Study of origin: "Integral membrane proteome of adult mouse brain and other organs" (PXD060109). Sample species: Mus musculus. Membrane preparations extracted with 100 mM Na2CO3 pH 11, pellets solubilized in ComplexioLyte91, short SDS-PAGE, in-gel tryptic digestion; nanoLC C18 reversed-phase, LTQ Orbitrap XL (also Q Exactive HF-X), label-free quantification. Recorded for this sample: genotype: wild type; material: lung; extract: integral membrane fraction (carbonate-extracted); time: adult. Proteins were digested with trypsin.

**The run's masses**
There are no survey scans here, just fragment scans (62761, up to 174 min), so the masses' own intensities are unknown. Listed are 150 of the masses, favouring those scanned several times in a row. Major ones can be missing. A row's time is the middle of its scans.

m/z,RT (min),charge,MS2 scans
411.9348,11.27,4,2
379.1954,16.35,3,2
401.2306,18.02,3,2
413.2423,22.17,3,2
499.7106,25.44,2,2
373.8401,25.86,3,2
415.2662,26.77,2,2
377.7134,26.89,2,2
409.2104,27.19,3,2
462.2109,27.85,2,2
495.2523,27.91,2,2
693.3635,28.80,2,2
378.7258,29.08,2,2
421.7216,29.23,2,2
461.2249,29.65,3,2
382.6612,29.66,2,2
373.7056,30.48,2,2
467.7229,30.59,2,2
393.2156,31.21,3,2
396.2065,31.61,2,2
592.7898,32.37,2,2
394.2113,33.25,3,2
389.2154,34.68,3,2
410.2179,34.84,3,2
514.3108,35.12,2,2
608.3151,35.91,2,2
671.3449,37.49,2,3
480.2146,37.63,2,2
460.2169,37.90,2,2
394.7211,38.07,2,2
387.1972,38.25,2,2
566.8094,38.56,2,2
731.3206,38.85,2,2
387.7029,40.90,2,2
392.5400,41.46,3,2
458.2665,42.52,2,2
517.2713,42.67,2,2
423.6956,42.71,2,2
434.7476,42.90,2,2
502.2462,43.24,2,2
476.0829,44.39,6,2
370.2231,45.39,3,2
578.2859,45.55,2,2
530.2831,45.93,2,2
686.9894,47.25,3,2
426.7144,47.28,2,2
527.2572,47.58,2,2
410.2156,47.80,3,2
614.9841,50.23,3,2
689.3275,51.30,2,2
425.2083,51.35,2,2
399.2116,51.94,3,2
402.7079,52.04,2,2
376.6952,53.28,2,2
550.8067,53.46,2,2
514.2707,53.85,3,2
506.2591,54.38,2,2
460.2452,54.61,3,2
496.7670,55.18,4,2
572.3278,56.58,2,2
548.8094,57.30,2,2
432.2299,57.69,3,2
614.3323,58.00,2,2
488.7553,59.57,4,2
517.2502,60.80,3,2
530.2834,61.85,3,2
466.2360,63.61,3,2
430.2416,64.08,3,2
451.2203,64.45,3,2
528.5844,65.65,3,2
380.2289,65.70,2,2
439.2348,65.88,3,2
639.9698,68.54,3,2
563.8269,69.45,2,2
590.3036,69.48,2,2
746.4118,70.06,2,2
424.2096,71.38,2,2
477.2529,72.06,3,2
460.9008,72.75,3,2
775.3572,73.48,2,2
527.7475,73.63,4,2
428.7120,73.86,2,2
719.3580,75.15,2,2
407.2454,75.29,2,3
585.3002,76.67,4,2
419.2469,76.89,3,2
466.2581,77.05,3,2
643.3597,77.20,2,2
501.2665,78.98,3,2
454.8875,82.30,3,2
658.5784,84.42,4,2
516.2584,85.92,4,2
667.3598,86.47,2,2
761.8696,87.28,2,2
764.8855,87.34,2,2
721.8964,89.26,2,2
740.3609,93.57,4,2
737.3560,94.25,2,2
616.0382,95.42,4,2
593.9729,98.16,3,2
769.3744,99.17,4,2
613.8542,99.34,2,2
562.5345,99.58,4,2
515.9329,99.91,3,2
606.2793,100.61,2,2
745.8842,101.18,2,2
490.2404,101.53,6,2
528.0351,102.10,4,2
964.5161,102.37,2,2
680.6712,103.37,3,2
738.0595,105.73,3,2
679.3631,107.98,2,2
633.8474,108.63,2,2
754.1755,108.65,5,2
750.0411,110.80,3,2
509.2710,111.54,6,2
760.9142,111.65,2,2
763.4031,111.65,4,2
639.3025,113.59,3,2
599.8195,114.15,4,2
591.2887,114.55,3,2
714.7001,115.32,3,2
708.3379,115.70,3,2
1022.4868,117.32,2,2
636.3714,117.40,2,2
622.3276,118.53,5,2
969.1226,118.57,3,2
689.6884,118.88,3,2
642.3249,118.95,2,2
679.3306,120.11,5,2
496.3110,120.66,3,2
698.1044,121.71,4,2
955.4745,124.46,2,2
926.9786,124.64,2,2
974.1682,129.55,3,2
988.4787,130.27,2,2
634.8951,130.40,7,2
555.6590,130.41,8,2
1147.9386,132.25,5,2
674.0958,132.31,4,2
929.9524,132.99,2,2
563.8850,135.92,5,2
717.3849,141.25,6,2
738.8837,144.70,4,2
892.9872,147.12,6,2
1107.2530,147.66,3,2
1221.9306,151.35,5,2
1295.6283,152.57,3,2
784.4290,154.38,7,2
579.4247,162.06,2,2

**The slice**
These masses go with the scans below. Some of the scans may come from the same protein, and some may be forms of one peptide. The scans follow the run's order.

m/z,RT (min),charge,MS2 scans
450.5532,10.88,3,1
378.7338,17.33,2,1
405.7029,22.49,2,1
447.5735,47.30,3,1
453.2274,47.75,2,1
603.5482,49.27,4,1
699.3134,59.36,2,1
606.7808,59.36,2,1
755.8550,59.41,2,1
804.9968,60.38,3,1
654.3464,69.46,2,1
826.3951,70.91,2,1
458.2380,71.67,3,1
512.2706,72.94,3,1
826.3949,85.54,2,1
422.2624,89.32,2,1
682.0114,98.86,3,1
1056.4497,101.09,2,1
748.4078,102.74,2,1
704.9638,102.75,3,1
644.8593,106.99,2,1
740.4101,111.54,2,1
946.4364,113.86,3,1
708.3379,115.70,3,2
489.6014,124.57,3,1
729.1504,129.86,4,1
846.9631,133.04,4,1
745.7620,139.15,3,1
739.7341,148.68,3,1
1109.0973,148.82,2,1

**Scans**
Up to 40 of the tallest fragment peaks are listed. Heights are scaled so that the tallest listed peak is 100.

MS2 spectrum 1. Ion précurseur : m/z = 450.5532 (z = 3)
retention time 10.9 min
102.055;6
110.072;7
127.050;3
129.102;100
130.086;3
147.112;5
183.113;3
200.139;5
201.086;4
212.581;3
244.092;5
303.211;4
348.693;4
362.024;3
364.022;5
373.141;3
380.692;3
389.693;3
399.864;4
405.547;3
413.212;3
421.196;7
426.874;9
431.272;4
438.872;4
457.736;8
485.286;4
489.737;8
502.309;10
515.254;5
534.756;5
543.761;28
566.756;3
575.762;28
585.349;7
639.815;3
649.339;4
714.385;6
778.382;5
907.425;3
Annotated peaks:
102.055  imm(E)
129.102  y1-H2O
130.086  y1-NH3
147.112  y1
183.113  b2-NH3
200.139  b2
244.092  int(GDA)
303.211  y2
380.692  y6-H2O++
389.693  y6++
426.874  y11+++
431.272  y3
457.736  y8-CH4SO++
485.286  y4-NH3
489.737  y8++
502.309  y4
543.761  y10-CH4SO++
566.756  y10-H2O++
575.762  y10++
585.349  y5-CH4SO
639.815  y11++
649.339  y5
714.385  y6-CH4SO
778.382  y6
907.425  y7
Ranked matches:
  AKGDAEEM[+15.9949]AQRK: secure
From: Band 4.1-like protein 2 (Epb41l2, O70318)

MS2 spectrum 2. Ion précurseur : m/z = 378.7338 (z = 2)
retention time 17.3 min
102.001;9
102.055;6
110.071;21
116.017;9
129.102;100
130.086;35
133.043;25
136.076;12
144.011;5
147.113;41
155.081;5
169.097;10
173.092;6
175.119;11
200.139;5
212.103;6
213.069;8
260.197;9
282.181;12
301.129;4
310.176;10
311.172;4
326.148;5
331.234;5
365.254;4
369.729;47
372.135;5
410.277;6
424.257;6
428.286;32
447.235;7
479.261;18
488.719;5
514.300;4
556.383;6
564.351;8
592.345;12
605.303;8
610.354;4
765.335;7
Annotated peaks:
102.055  a1
129.102  y1-H2O
130.086  y1-NH3
147.113  y1
169.097  int(PA)
173.092  a2
200.139  int(AK)
260.197  y2
282.181  int(PAL)
311.172  b3-H2O
331.234  y3
369.729  prec-H2O++
410.277  y4-H2O
428.286  y4
479.261  b5-H2O
556.383  y5
592.345  b6-H2O
610.354  b6
Ranked matches:
  EAKPALK: secure
From: Band 4.1-like protein 2 (Epb41l2, O70318)
Another precursor seems to contribute: C[+57.0215]PNC[+57.0215]GTHYK (3+), giving y2 310.176, b3 372.135, y3 447.235, y5 605.303, y6 765.335

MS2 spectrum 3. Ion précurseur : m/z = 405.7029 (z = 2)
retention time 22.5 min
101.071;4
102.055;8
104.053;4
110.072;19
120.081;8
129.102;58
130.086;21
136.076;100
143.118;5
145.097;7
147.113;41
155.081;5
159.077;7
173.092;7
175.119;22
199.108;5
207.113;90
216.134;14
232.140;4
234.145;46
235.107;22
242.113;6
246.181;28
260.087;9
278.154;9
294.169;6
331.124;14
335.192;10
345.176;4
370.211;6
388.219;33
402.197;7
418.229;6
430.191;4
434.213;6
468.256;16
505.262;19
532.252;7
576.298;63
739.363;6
Annotated peaks:
129.102  y1-H2O
130.086  y1-NH3
136.076  imm(Y)
147.113  y1
159.077  int(AS)
207.113  a2
235.107  b2
246.181  y2
260.087  int(SGD)
331.124  int(ASGD)
418.229  y4
505.262  y5
576.298  y6
739.363  y7
Ranked matches:
  AYASGDVK: secure
From: Xaa-Pro aminopeptidase 2 (Xpnpep2, B1AVD1)

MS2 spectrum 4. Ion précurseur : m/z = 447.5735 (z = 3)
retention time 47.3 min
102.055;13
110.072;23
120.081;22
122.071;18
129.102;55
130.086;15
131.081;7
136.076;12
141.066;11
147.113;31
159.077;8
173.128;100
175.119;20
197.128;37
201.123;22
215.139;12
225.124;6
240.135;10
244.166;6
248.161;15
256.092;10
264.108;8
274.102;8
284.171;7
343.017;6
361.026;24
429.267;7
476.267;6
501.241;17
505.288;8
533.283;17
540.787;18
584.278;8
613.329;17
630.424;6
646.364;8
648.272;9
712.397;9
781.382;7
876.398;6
Annotated peaks:
102.055  a1
110.072  imm(H)
129.102  y1-H2O
130.086  y1-NH3
147.113  y1
215.139  a2
225.124  b2-H2O
284.171  y2
476.267  y8-H2O++
540.787  y9-H2O++
613.329  y5
712.397  y6
Ranked matches:
  ELEEKVSELHK: probable
From: Band 4.1-like protein 2 (Epb41l2, O70318)

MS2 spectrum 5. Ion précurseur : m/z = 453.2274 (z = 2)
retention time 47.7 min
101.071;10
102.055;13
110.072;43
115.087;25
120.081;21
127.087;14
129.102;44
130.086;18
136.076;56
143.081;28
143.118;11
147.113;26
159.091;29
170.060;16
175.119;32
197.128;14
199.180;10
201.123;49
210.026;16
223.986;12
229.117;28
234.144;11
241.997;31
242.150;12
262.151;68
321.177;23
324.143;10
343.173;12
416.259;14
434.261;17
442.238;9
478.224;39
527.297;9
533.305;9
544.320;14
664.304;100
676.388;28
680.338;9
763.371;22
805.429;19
Annotated peaks:
115.087  a2
143.081  b2
159.091  imm(W)
175.119  y1
242.150  b3
262.151  y2
324.143  y5-NH3++
478.224  y4
664.304  y5
763.371  y6
Ranked matches:
  AAVWTDSR: secure
From: Xaa-Pro aminopeptidase 2 (Xpnpep2, B1AVD1)

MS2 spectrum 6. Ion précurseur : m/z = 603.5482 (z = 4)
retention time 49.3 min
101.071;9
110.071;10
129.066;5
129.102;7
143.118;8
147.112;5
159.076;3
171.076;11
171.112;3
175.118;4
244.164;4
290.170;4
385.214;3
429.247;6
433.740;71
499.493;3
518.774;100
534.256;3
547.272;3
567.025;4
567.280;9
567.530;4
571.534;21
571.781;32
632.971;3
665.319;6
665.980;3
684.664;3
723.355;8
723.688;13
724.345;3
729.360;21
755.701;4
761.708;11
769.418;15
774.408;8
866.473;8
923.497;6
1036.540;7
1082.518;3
Annotated peaks: nothing assigned
Ranked matches: no confident match

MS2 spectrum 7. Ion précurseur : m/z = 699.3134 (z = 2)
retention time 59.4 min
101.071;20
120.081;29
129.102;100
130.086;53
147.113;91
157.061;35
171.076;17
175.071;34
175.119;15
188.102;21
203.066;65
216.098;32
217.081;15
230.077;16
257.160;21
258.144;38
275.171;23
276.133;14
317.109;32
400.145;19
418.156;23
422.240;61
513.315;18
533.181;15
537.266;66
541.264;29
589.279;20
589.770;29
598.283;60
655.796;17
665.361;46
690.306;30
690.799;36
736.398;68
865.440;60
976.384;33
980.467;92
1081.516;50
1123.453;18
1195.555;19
Annotated peaks:
101.071  imm(Q)
120.081  imm(F)
129.102  y1-H2O
130.086  y1-NH3
147.113  y1
175.071  a2
188.102  int(NT-CO)
203.066  b2
216.098  int(NT)
217.081  int(TD)
230.077  int(DN)
257.160  y2-H2O
258.144  y2-NH3
275.171  y2
276.133  int(FQ)
317.109  b3
400.145  b4-H2O
418.156  b4
422.240  y3
533.181  b5
537.266  y4
541.264  y9++
589.279  y10-H2O++
589.770  y10-NH3++
598.283  y10++
655.796  y11++
665.361  y5
690.306  prec-H2O++
690.799  prec-NH3++
736.398  y6
865.440  y7
976.384  b9
980.467  y8
1081.516  y9
1123.453  b10
1195.555  y10
Ranked matches:
  SDNTDEAKDFQK: secure
From: Tetraspanin-8 (Tspan8, Q8R3G9)

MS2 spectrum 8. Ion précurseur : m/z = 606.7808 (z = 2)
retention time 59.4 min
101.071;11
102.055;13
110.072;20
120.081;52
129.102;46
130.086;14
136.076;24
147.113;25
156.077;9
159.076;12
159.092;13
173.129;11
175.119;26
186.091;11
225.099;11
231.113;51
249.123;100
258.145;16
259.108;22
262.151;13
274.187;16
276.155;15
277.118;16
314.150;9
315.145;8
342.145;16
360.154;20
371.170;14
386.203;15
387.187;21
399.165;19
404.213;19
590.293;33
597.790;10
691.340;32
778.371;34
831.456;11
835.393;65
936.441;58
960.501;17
Annotated peaks:
101.071  imm(Q)
102.055  a1
120.081  imm(F)
129.102  y1-H2O
130.086  y1-NH3
147.113  y1
159.076  int(TG)
159.092  imm(W)
249.123  a2
258.145  y2-H2O
259.108  b2-H2O
276.155  y2
277.118  b2
315.145  int(WQ)
360.154  b3-H2O
386.203  y3-H2O
387.187  y3-NH3
404.213  y3
590.293  y4
691.340  y5
778.371  y6
835.393  y7
936.441  y8
Ranked matches:
  EFTGSTWQEK: secure
From: Xaa-Pro aminopeptidase 2 (Xpnpep2, B1AVD1)

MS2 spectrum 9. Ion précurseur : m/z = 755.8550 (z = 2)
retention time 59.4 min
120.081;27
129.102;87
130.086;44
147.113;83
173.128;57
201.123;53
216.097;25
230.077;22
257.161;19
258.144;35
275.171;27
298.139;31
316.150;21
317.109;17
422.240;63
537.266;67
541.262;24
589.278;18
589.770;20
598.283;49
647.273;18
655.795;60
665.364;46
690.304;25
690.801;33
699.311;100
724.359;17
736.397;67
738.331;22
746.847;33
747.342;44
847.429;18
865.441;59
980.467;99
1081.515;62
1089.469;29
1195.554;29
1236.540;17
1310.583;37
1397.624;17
Against scan 7, this peptide measures about 113.08 Da heavier. Shared peaks include scan 7's y6, y7, y8, y9, y9++, y10, y10++ and y11++. Shifted by that mass: that scan's b2 to 316.150 (b3 here), b9 to 1089.469 (b10 here), b10 to 1236.540 (b11 here).
Annotated peaks:
120.081  imm(F)
129.102  y1-H2O
130.086  y1-NH3
147.113  y1
173.128  a2
201.123  b2
216.097  int(NT)
230.077  int(DN)
257.161  y2-H2O
258.144  y2-NH3
275.171  y2
298.139  b3-H2O
316.150  b3
317.109  int(SDN)
422.240  y3
537.266  y4
541.262  y9++
589.278  y10-H2O++
589.770  y10-NH3++
598.283  y10++
655.795  y11++
665.364  y5
690.304  y12-H2O++
690.801  y12-NH3++
699.311  y12++
736.397  y6
746.847  prec-H2O++
747.342  prec-NH3++
847.429  y7-H2O
865.441  y7
980.467  y8
1081.515  y9
1089.469  b10
1195.554  y10
1236.540  b11
1310.583  y11
1397.624  y12
Ranked matches:
  LSDNTDEAKDFQK: secure
From: Tetraspanin-8 (Tspan8, Q8R3G9)

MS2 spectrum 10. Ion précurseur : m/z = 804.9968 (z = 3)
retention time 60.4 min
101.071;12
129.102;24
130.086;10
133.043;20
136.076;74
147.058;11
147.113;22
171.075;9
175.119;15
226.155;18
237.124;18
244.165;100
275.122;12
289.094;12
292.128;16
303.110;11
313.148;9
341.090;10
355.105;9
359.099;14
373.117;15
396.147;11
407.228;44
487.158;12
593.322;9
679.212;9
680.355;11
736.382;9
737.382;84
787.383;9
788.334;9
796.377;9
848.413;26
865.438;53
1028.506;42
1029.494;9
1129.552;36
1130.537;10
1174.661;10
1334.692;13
Annotated peaks:
101.071  imm(Q)
129.102  y1-H2O
130.086  y1-NH3
133.043  imm(C(cam))
136.076  imm(Y)
147.113  y1
226.155  y2-H2O
244.165  y2
289.094  int(C[+57.0215]Q)
292.128  int(YQ)
303.110  int(QC[+71.0371])
359.099  b3-H2O
407.228  y3
487.158  b4-H2O
593.322  y5
679.212  b5
680.355  y6
737.382  y7
848.413  y8-NH3
865.438  y8
1028.506  y9
1129.552  y10
Ranked matches:
  ESC[+57.0215]QC[+71.0371]TGTDC[+57.0215]ATYQGSSVYPK: favoured
From: Tetraspanin-8 (Tspan8, Q8R3G9), if the peptide is right

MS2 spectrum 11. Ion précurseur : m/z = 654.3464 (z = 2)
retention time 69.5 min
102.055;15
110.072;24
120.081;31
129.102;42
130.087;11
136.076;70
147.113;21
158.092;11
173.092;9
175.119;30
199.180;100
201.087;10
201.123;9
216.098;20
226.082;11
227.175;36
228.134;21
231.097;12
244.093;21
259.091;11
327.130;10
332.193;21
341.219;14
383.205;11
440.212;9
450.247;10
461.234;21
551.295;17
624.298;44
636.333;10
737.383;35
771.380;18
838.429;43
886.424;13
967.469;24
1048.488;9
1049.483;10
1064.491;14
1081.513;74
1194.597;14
Annotated peaks:
102.055  imm(E)
129.102  y1-H2O
130.087  y1-NH3
136.076  imm(Y)
147.113  y1
199.180  a2
201.123  y2-NH3
216.098  int(NE-CO)
226.082  int(NE-H2O)
227.175  b2
228.134  int(LN)
231.097  int(ET)
244.093  int(NE)
332.193  y3
341.219  b3
461.234  y4
624.298  y5
737.383  y6
838.429  y7
967.469  y8
1064.491  y9-NH3
1081.513  y9
1194.597  y10
Ranked matches:
  ILNETLYENAK: secure
From: Tetraspanin-8 (Tspan8, Q8R3G9)

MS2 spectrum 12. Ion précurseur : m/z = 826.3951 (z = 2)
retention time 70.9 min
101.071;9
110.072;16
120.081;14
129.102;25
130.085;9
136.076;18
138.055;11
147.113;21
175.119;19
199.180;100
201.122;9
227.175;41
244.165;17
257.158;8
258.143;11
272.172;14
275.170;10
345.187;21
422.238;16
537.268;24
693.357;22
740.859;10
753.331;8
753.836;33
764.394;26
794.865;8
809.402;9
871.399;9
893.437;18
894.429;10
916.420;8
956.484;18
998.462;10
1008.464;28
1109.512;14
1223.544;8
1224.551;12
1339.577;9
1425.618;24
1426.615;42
Against scan 9, the neutral mass is about 141.08 Da heavier. Shared peaks include that scan's y1, y2, y3 and y4.
Annotated peaks:
101.071  imm(Q)
120.081  imm(F)
129.102  y1-H2O
130.085  y1-NH3
147.113  y1
199.180  a2
201.122  int(LS)
227.175  b2
258.143  y2-NH3
275.170  y2
422.238  y3
537.268  y4
693.357  y5
764.394  y6
893.437  y7
1008.464  y8
1109.512  y9
1223.544  y10
1224.551  y10 13C
1425.618  y12
Ranked matches:
  LLSDNTDEAK[+27.9949]DFQK: probable
From: Tetraspanin-8 (Tspan8, Q8R3G9)

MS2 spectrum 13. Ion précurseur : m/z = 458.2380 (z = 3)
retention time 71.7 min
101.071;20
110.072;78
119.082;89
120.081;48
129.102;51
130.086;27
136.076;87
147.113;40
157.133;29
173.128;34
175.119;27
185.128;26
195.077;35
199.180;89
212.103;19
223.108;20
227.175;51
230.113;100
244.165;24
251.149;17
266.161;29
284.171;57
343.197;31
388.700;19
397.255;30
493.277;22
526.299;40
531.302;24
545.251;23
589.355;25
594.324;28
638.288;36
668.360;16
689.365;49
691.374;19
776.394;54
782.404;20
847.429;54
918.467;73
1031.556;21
Annotated peaks:
101.071  imm(Q)
110.072  imm(H)
120.081  imm(F)
129.102  y1-H2O
130.086  y1-NH3
147.113  y1
173.128  a2
493.277  y4
594.324  y5
691.374  y6
Ranked matches:
  TVHWGTPTAFQK: probable
From: Xaa-Pro aminopeptidase 2 (Xpnpep2, B1AVD1)
Another precursor seems to contribute: TQILAASYELHK (3+), giving b2 230.113, y2 284.171, b3 343.197, y3 397.255, y4 526.299, y5 689.365, y6 776.394, y7 847.429, y8 918.467, y9 1031.556

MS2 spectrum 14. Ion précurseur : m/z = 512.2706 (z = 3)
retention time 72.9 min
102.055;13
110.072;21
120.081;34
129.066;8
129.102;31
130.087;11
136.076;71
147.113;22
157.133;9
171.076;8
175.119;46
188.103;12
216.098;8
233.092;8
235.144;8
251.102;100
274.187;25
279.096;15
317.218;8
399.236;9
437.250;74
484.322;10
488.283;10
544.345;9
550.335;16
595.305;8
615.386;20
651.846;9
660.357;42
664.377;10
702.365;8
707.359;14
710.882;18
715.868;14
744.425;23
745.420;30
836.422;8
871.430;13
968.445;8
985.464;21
Annotated peaks:
136.076  imm(Y)
175.119  y1
188.103  a2
216.098  b2
274.187  y2
437.250  y3
550.335  y4
595.305  y10-NH3++
651.846  y11-NH3++
660.357  y11++
664.377  y5
702.365  y12-NH3++
710.882  y12++
836.422  y7
871.430  b8
968.445  b9-NH3
985.464  b9
Ranked matches:
  NTLRVDGDNIYVR: secure
From: Band 4.1-like protein 2 (Epb41l2, O70318)
Another precursor seems to contribute: DYEALNGLK (2+), giving y1 147.113, b2 279.096, y3 317.218, y5 544.345, y6 615.386, y7 744.425

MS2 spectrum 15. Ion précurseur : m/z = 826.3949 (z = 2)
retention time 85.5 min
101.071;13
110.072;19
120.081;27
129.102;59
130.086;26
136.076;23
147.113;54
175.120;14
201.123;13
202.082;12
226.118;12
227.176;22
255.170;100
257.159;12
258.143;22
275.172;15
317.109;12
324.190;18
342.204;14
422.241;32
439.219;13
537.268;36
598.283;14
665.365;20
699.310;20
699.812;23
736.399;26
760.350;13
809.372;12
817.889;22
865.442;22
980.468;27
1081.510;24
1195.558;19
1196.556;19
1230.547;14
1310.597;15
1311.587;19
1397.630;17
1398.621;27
Same precursor as scan 12, but 15 min later. A modification may sit on another residue here, which would move the fragments between the two sites. The peaks in common include that scan's y1, y2, y3 and y4.
Annotated peaks:
101.071  imm(Q)
120.081  imm(F)
129.102  y1-H2O
130.086  y1-NH3
147.113  y1
201.123  int(LS)
227.176  a2
255.170  b2
257.159  y2-H2O
258.143  y2-NH3
275.172  y2
317.109  int(SDN)
324.190  b3-H2O
342.204  b3
422.241  y3
439.219  b4-H2O
537.268  y4
598.283  y10++
665.365  y5
699.310  y12++
699.812  y12++ 13C
736.399  y6
817.889  prec-NH3++
865.442  y7
980.468  y8
1081.510  y9
1195.558  y10
1196.556  y10 13C
1230.547  b11
1310.597  y11
1397.630  y12
1398.621  y12 13C
Ranked matches:
  [+27.9949]-LLSDNTDEAKDFQK: probable
From: Tetraspanin-8 (Tspan8, Q8R3G9)

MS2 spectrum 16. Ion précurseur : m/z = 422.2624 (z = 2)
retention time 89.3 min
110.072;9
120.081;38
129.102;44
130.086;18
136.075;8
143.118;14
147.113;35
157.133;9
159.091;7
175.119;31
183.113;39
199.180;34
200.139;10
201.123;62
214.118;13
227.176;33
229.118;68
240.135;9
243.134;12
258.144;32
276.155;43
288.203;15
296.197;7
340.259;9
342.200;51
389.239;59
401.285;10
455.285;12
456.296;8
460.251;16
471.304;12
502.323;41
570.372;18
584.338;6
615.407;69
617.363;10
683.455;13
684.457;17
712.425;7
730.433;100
Annotated peaks:
129.102  y1-H2O
130.086  y1-NH3
147.113  y1
199.180  int(LL-CO)
201.123  a2
227.176  int(LL)
229.118  b2
243.134  int(LE)
258.144  y2-H2O
276.155  y2
340.259  int(LLL)
342.200  b3
389.239  y3
455.285  b4
502.323  y4
615.407  y5
712.425  y6-H2O
730.433  y6
Ranked matches:
  LDLLLEK: probable

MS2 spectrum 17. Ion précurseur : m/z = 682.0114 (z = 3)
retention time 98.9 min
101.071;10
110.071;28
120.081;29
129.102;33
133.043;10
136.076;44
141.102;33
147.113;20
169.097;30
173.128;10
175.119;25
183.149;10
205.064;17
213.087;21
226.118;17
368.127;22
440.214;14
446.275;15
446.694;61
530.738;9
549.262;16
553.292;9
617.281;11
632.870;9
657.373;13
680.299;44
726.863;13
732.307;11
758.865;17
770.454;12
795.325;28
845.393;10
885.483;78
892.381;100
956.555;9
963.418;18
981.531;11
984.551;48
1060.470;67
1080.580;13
Annotated peaks:
120.081  imm(F)
169.097  b2-NH3
175.119  y1
213.087  int(PD)
446.275  b4
446.694  y8++
530.738  y10++
549.262  y5
657.373  b7
680.299  y6
770.454  b8
795.325  y7
885.483  b9
892.381  y8
956.555  a10
963.418  y9
984.551  b10
1060.470  y10
Ranked matches:
  KGFIGPGIDVPAPDMSTGER: secure
From: Glutamate dehydrogenase 1, mitochondrial (Glud1, P26443)

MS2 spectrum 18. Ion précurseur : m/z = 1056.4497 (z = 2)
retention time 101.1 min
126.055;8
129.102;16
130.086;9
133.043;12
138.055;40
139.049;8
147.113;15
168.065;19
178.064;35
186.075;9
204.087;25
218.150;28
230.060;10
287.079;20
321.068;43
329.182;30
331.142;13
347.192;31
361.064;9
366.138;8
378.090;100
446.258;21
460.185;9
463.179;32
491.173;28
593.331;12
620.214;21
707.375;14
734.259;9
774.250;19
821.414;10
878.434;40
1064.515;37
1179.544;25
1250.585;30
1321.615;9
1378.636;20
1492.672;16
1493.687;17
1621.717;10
Annotated peaks:
129.102  y1-H2O
130.086  y1-NH3
133.043  a1
147.113  y1
218.150  y2
321.068  b2
329.182  y3-H2O
331.142  int(C[+57.0215]GL)
347.192  y3
378.090  b3
446.258  y4
460.185  int(C[+57.0215]GLE)
463.179  a4
491.173  b4
593.331  y5
620.214  b5
707.375  y6
734.259  b6
774.250  b7-NH3
821.414  y7
878.434  y8
1064.515  y9
1179.544  y10
1250.585  y11
1321.615  y12
1378.636  y13
1492.672  y14
1493.687  y14 13C
1621.717  y15
Ranked matches:
  C[+57.0215]C[+57.0215]GLENGAADWGNNFVEAK: secure
From: Tetraspanin-8 (Tspan8, Q8R3G9)

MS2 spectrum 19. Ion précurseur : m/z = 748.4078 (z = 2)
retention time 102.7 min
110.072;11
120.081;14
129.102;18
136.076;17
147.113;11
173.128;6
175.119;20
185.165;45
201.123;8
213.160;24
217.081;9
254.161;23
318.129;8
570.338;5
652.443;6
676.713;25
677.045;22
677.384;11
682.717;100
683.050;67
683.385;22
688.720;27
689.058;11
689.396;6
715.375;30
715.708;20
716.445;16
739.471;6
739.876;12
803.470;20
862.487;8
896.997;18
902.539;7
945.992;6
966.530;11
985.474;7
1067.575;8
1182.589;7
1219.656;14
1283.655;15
Annotated peaks:
129.102  y1-H2O
136.076  imm(Y)
147.113  y1
185.165  a2
213.160  b2
318.129  int(TDT)
652.443  y6-CH4SO
716.445  y6
739.471  y7-CH4SO
803.470  y7
902.539  y8-CH4SO
966.530  y8
1067.575  y9
1219.656  y11-CH4SO
1283.655  y11
Ranked matches:
  LVTDTYSPVM[+15.9949]LIK: secure
From: Xaa-Pro aminopeptidase 2 (Xpnpep2, B1AVD1)

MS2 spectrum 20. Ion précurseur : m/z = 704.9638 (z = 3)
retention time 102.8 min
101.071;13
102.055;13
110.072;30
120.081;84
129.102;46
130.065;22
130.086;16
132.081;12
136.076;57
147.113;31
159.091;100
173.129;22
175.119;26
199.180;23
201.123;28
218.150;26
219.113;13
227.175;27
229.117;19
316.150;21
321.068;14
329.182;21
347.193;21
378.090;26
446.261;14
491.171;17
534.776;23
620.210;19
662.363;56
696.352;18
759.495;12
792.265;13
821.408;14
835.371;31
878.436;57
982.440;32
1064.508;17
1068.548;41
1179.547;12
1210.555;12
Relative to scan 18, this peptide measures about 0.98 Da heavier. Shared peaks include scan 18's y1, y2, y3, y4, y7, y8, y9 and y10.
Annotated peaks:
102.055  imm(E)
120.081  imm(F)
129.102  y1-H2O
130.086  y1-NH3
147.113  y1
159.091  imm(W)
201.123  y2-NH3
218.150  y2
229.117  int(VE)
321.068  b2
329.182  y3-H2O
347.193  y3
378.090  b3
446.261  y4
491.171  b4
620.210  b5
792.265  b7
821.408  y7
878.436  y8
1064.508  y9
1179.547  y10
Ranked matches:
  C[+57.0215]C[+57.0215]GLEN[+0.9840]GAADWGNNFVEAK: probable
From: Tetraspanin-8 (Tspan8, Q8R3G9)

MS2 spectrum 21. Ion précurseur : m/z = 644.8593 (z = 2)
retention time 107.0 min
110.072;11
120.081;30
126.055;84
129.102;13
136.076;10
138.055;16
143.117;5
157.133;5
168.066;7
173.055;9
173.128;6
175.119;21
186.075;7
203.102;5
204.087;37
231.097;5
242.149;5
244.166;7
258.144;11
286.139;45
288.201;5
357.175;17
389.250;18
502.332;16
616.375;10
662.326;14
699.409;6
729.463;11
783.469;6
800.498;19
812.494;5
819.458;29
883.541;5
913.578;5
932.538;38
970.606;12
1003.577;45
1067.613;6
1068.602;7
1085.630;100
Annotated peaks:
129.102  y1-H2O
173.055  b2
258.144  a3
286.139  b3
502.332  y4
783.469  y7-H2O
1003.577  y9
Ranked matches:
  GDLTTAIDQVKK: outside chance
From: Epithelial cell transforming sequence 2 oncogene-like (Ect2l, A0A140LIP2), if the peptide is right

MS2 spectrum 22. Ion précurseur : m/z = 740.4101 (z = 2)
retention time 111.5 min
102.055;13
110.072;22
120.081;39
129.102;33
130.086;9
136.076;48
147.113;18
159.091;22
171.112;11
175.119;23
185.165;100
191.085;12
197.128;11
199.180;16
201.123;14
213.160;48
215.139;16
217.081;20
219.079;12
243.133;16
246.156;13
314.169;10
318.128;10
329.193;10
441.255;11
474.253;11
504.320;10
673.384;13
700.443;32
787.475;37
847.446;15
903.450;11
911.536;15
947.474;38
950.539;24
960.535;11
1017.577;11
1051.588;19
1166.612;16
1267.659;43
Relative to scan 19, this peptide measures about 16.00 Da lighter. Shared peaks include scan 19's b2 and y1. Shifted by that mass: that scan's y6 to 700.443, y7 to 787.475, y8 to 950.539, y9 to 1051.588, y11 to 1267.659.
Annotated peaks:
129.102  y1-H2O
130.086  y1-NH3
136.076  imm(Y)
147.113  y1
185.165  a2
197.128  int(PV)
201.123  int(VT)
213.160  b2
217.081  int(TD)
318.128  int(TDT)
441.255  int(PVML)
504.320  y4
700.443  y6
787.475  y7
950.539  y8
1051.588  y9
1166.612  y10
1267.659  y11
Ranked matches:
  LVTDTYSPVMLIK: secure
From: Xaa-Pro aminopeptidase 2 (Xpnpep2, B1AVD1)

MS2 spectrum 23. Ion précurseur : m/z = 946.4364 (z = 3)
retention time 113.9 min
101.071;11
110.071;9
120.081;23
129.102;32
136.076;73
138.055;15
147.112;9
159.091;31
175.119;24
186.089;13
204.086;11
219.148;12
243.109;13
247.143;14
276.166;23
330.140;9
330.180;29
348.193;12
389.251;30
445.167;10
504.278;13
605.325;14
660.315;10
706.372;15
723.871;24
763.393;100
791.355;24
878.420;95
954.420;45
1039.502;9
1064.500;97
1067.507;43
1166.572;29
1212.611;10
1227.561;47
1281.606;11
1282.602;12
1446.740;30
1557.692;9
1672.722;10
Annotated peaks:
101.071  imm(Q)
136.076  imm(Y)
159.091  imm(W)
175.119  y1
243.109  int(GGQ)
276.166  y2
330.140  int(SGGQ)
389.251  y3
504.278  y4
605.325  y5
660.315  b6
706.372  y6
763.393  y7
791.355  b7
878.420  y8
954.420  b8
1064.500  y9
1067.507  b9
1166.572  b10
1227.561  y10
1281.606  b11
1282.602  b11 13C
Ranked matches:
  KLSSDEMYLVDSGGQYWDGTTDITR: secure
From: Xaa-Pro aminopeptidase 2 (Xpnpep2, B1AVD1)

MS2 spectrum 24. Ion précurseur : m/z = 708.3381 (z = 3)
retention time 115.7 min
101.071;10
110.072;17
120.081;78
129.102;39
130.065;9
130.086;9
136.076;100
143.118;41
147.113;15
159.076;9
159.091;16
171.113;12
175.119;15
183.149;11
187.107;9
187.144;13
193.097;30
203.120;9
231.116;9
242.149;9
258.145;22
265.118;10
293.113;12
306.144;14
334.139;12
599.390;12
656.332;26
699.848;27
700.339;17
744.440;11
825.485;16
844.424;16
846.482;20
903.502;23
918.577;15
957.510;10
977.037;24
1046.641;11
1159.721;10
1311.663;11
Annotated peaks:
101.071  imm(Q)
120.081  imm(F)
129.102  y1-H2O
130.086  y1-NH3
136.076  imm(Y)
147.113  y1
187.107  int(VS)
242.149  int(QL)
258.145  int(LSG)
265.118  int(YE-CO)
293.113  int(YE)
306.144  a3
334.139  b3
656.332  y11++
699.848  y12++
844.424  y7
957.510  y8
1311.663  y11
Ranked matches:
  [+42.0106]-AGYEYVSPEQLSGFDKYK: probable
From: Ethanolaminephosphotransferase 1 (Selenoi, Q80TA1)

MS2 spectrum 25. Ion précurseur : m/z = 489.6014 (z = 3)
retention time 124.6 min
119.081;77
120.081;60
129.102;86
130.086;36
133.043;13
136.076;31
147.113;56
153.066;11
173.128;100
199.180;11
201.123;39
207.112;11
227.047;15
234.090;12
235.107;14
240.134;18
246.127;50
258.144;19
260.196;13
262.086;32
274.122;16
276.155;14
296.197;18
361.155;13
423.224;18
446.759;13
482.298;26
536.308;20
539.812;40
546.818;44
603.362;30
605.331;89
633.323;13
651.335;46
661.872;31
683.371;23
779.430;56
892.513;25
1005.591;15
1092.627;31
Annotated peaks:
120.081  imm(F)
129.102  y1-H2O
130.086  y1-NH3
133.043  imm(C(cam))
147.113  y1
173.128  int(LS-CO)
201.123  int(LS)
234.090  a2
246.127  int(C[+57.0215]L-CO)
258.144  y2-H2O
262.086  b2
274.122  int(C[+57.0215]L)
276.155  y2
361.155  int(C[+57.0215]LS)
423.224  y3
446.759  y7++
536.308  y4
546.818  y9++
603.362  y10++
633.323  y5-H2O
651.335  y5
683.371  y11++
779.430  y6
892.513  y7
1005.591  y8
1092.627  y9
Ranked matches:
  TC[+57.0215]LSLIKDLFEK: secure
From: Tetraspanin-8 (Tspan8, Q8R3G9)

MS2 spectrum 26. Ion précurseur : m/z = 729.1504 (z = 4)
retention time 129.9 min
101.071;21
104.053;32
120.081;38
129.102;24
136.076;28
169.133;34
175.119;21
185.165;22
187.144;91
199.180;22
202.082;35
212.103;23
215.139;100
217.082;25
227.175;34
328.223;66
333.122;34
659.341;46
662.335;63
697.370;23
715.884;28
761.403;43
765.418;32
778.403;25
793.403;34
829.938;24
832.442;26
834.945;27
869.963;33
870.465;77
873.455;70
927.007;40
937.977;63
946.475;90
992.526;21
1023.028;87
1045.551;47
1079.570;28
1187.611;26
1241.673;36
Annotated peaks:
101.071  imm(Q)
175.119  y1
187.144  a2
199.180  int(LL-CO)
215.139  b2
217.082  int(SE)
227.175  int(LL)
328.223  b3
659.341  y12++
715.884  y13++
765.418  y14++
793.403  y7
829.938  y15++
873.455  y16++
937.977  y17++
1023.028  y19++
1079.570  y20++
1187.611  y22++
Ranked matches:
  TLLLVSELGLESEVLPVRGDHPAAQNR: secure
From: Protoporphyrinogen oxidase (Ppox, P51175)
Another precursor seems to contribute: ASAFALQEQPVVNAVIDDATK (3+), giving y6 662.335, y7 761.403, y8 832.442, y10 1045.551, y12 1241.673

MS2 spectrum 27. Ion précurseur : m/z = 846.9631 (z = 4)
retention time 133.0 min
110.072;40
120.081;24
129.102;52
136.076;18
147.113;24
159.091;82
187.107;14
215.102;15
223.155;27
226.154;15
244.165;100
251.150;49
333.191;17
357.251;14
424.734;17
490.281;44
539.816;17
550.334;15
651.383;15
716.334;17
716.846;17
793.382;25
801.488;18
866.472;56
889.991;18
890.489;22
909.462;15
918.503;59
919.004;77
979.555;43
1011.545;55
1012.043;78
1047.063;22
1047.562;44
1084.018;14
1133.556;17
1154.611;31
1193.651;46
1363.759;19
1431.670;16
Annotated peaks:
110.072  imm(H)
129.102  y1-H2O
136.076  imm(Y)
147.113  y1
159.091  imm(W)
187.107  int(SV)
215.102  int(VD)
223.155  a2
226.154  y2-H2O
244.165  y2
251.150  b2
357.251  y3
424.734  b8-H2O++
490.281  b9++
539.816  b10++
550.334  b5
651.383  b6
801.488  y7
866.472  b8
889.991  y16++
890.489  y16++ 13C
918.503  y17++
919.004  y17++ 13C
979.555  b9
1011.545  y18++
1012.043  y18++ 13C
1047.063  y19++
1047.562  y19++ 13C
1193.651  b11
1363.759  b13
Ranked matches:
  HLLSVTTNLVDVAWGSERPPVPSQPIYALPK: secure
From: Xaa-Pro aminopeptidase 2 (Xpnpep2, B1AVD1)

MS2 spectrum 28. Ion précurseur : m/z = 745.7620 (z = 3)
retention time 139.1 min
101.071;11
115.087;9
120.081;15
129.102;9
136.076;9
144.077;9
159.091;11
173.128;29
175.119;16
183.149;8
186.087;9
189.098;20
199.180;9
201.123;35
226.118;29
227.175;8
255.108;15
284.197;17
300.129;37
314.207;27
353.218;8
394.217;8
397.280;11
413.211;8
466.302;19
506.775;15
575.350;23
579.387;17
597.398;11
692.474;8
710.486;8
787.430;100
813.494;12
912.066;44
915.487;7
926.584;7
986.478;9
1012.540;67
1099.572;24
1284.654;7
Annotated peaks:
101.071  imm(Q)
173.128  a2
175.119  y1
186.087  int(GQ)
199.180  int(IL-CO)
201.123  b2
226.118  int(PQ)
227.175  int(IL)
284.197  int(LLG)
314.207  b3
394.217  y7++
397.280  int(ILLG)
466.302  b5-H2O
506.775  y9++
575.350  y5
579.387  b6-H2O
597.398  b6
692.474  b7-H2O
710.486  b7
787.430  y7
915.487  y8
1012.540  y9
1099.572  y10
1284.654  y12
Ranked matches:
  SILLGLLLGAGQSPQPDSSLIR: secure
From: Protoporphyrinogen oxidase (Ppox, P51175)

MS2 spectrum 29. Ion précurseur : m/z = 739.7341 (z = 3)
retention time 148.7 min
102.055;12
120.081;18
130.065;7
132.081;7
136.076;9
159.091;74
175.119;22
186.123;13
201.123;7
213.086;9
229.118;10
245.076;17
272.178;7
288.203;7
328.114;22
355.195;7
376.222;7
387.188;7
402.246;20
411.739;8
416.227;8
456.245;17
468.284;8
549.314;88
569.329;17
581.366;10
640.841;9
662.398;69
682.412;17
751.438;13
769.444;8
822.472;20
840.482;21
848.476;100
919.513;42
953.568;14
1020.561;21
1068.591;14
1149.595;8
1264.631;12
Annotated peaks:
102.055  imm(E)
120.081  imm(F)
159.091  imm(W)
175.119  y1
201.123  int(LS)
229.118  int(LD)
245.076  int(DE)
288.203  y2
355.195  int(PTGV)
387.188  int(SALD)
402.246  y3
416.227  y6-NH3++
456.245  b5
468.284  int(PTGVL)
549.314  y4
569.329  b6
581.366  int(PTGVLL)
662.398  y5
682.412  b7
751.438  b8-H2O
769.444  b8
822.472  b9-H2O
840.482  b9
848.476  y6
919.513  y7
953.568  b10
1020.561  y8
1068.591  b11
1149.595  y9
1264.631  y10
Ranked matches:
  TPTGVLLSALDETAWLFNLR: secure
From: Xaa-Pro aminopeptidase 2 (Xpnpep2, B1AVD1)

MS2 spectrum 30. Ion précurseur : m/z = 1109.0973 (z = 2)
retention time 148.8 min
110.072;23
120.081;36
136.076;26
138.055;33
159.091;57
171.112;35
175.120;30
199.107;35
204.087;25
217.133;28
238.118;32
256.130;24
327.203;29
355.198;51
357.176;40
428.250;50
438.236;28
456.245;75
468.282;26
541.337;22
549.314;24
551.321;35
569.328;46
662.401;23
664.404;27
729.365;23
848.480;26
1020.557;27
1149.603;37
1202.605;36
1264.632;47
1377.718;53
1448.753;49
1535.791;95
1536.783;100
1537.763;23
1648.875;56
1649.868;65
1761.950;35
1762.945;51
The same neutral mass as scan 29, at another charge and at about the same time. Recurring here: scan 29's b6, y1, y4, y5, y6, y8, y9 and y10.
Annotated peaks:
120.081  imm(F)
159.091  imm(W)
171.112  a2
175.120  y1
199.107  b2
238.118  int(PTG-H2O)
256.130  int(PTG)
355.198  int(PTGV)
357.176  b4
428.250  a5
438.236  b5-H2O
456.245  b5
468.282  int(PTGVL)
541.337  a6
549.314  y4
551.321  b6-H2O
569.328  b6
662.401  y5
664.404  b7-H2O
848.480  y6
1020.557  y8
1149.603  y9
1264.632  y10
1377.718  y11
1448.753  y12
1535.791  y13
1536.783  y13 13C
1648.875  y14
1649.868  y14 13C
1761.950  y15
1762.945  y15 13C
Ranked matches:
  TPTGVLLSALDETAWLFNLR: secure
From: Xaa-Pro aminopeptidase 2 (Xpnpep2, B1AVD1)

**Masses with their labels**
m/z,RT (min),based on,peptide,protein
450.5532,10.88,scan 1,AKGDAEEM[+15.9949]AQRK,Epb41l2
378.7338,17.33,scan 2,EAKPALK,Epb41l2
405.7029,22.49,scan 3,AYASGDVK,Xpnpep2
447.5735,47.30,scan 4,ELEEKVSELHK,Epb41l2
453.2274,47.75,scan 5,AAVWTDSR,Xpnpep2
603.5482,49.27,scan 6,unknown,-
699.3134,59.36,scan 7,SDNTDEAKDFQK,Tspan8
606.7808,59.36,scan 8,EFTGSTWQEK,Xpnpep2
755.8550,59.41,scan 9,LSDNTDEAKDFQK,Tspan8
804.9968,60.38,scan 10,ESC[+57.0215]QC[+71.0371]TGTDC[+57.0215]ATYQGSSVYPK (uncertain),"Tspan8, if the peptide is right"
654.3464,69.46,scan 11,ILNETLYENAK,Tspan8
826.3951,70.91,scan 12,LLSDNTDEAK[+27.9949]DFQK,Tspan8
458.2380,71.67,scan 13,TVHWGTPTAFQK,Xpnpep2
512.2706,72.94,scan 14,NTLRVDGDNIYVR,Epb41l2
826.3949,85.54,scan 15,[+27.9949]-LLSDNTDEAKDFQK,Tspan8
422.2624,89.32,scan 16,LDLLLEK,-
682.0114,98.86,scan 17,KGFIGPGIDVPAPDMSTGER,Glud1
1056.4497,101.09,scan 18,C[+57.0215]C[+57.0215]GLENGAADWGNNFVEAK,Tspan8
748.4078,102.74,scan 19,LVTDTYSPVM[+15.9949]LIK,Xpnpep2
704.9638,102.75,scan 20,C[+57.0215]C[+57.0215]GLEN[+0.9840]GAADWGNNFVEAK,Tspan8
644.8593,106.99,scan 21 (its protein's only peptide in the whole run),GDLTTAIDQVKK (only a guess),"Ect2l, if the peptide is right (rests on one peptide)"
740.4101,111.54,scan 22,LVTDTYSPVMLIK,Xpnpep2
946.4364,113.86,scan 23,KLSSDEMYLVDSGGQYWDGTTDITR,Xpnpep2
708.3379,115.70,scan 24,[+42.0106]-AGYEYVSPEQLSGFDKYK,Selenoi
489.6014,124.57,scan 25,TC[+57.0215]LSLIKDLFEK,Tspan8
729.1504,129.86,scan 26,TLLLVSELGLESEVLPVRGDHPAAQNR,Ppox
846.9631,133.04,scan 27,HLLSVTTNLVDVAWGSERPPVPSQPIYALPK,Xpnpep2
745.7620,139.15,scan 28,SILLGLLLGAGQSPQPDSSLIR,Ppox
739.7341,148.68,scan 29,TPTGVLLSALDETAWLFNLR,Xpnpep2
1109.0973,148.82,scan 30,TPTGVLLSALDETAWLFNLR,Xpnpep2

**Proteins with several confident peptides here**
- Scans 1, 2, 4 and 14: 4 peptides of Band 4.1-like protein 2 (Epb41l2, O70318). These scans cover residues 124-135, 145-151, 363-373 and 596-608 of its 988 residues.
- Scans 3, 5, 8, 13, 19, 22, 23, 27, 29 and 30: 8 peptides of Xaa-Pro aminopeptidase 2 (Xpnpep2, B1AVD1). These scans cover residues 109-116, 179-219, 233-252, 314-321, 342-354 and 440-476 of its 674 residues.
- Scans 7, 9, 11, 12, 15, 18, 20 and 25: 6 peptides of Tetraspanin-8 (Tspan8, Q8R3G9). These scans cover residues 116-140, 151-169 and 191-202 of its 235 residues. Scan 10 may belong here too.
- Scans 26 and 28: 2 peptides of Protoporphyrinogen oxidase (Ppox, P51175). These scans cover residues 71-97 and 196-217 of its 477 residues.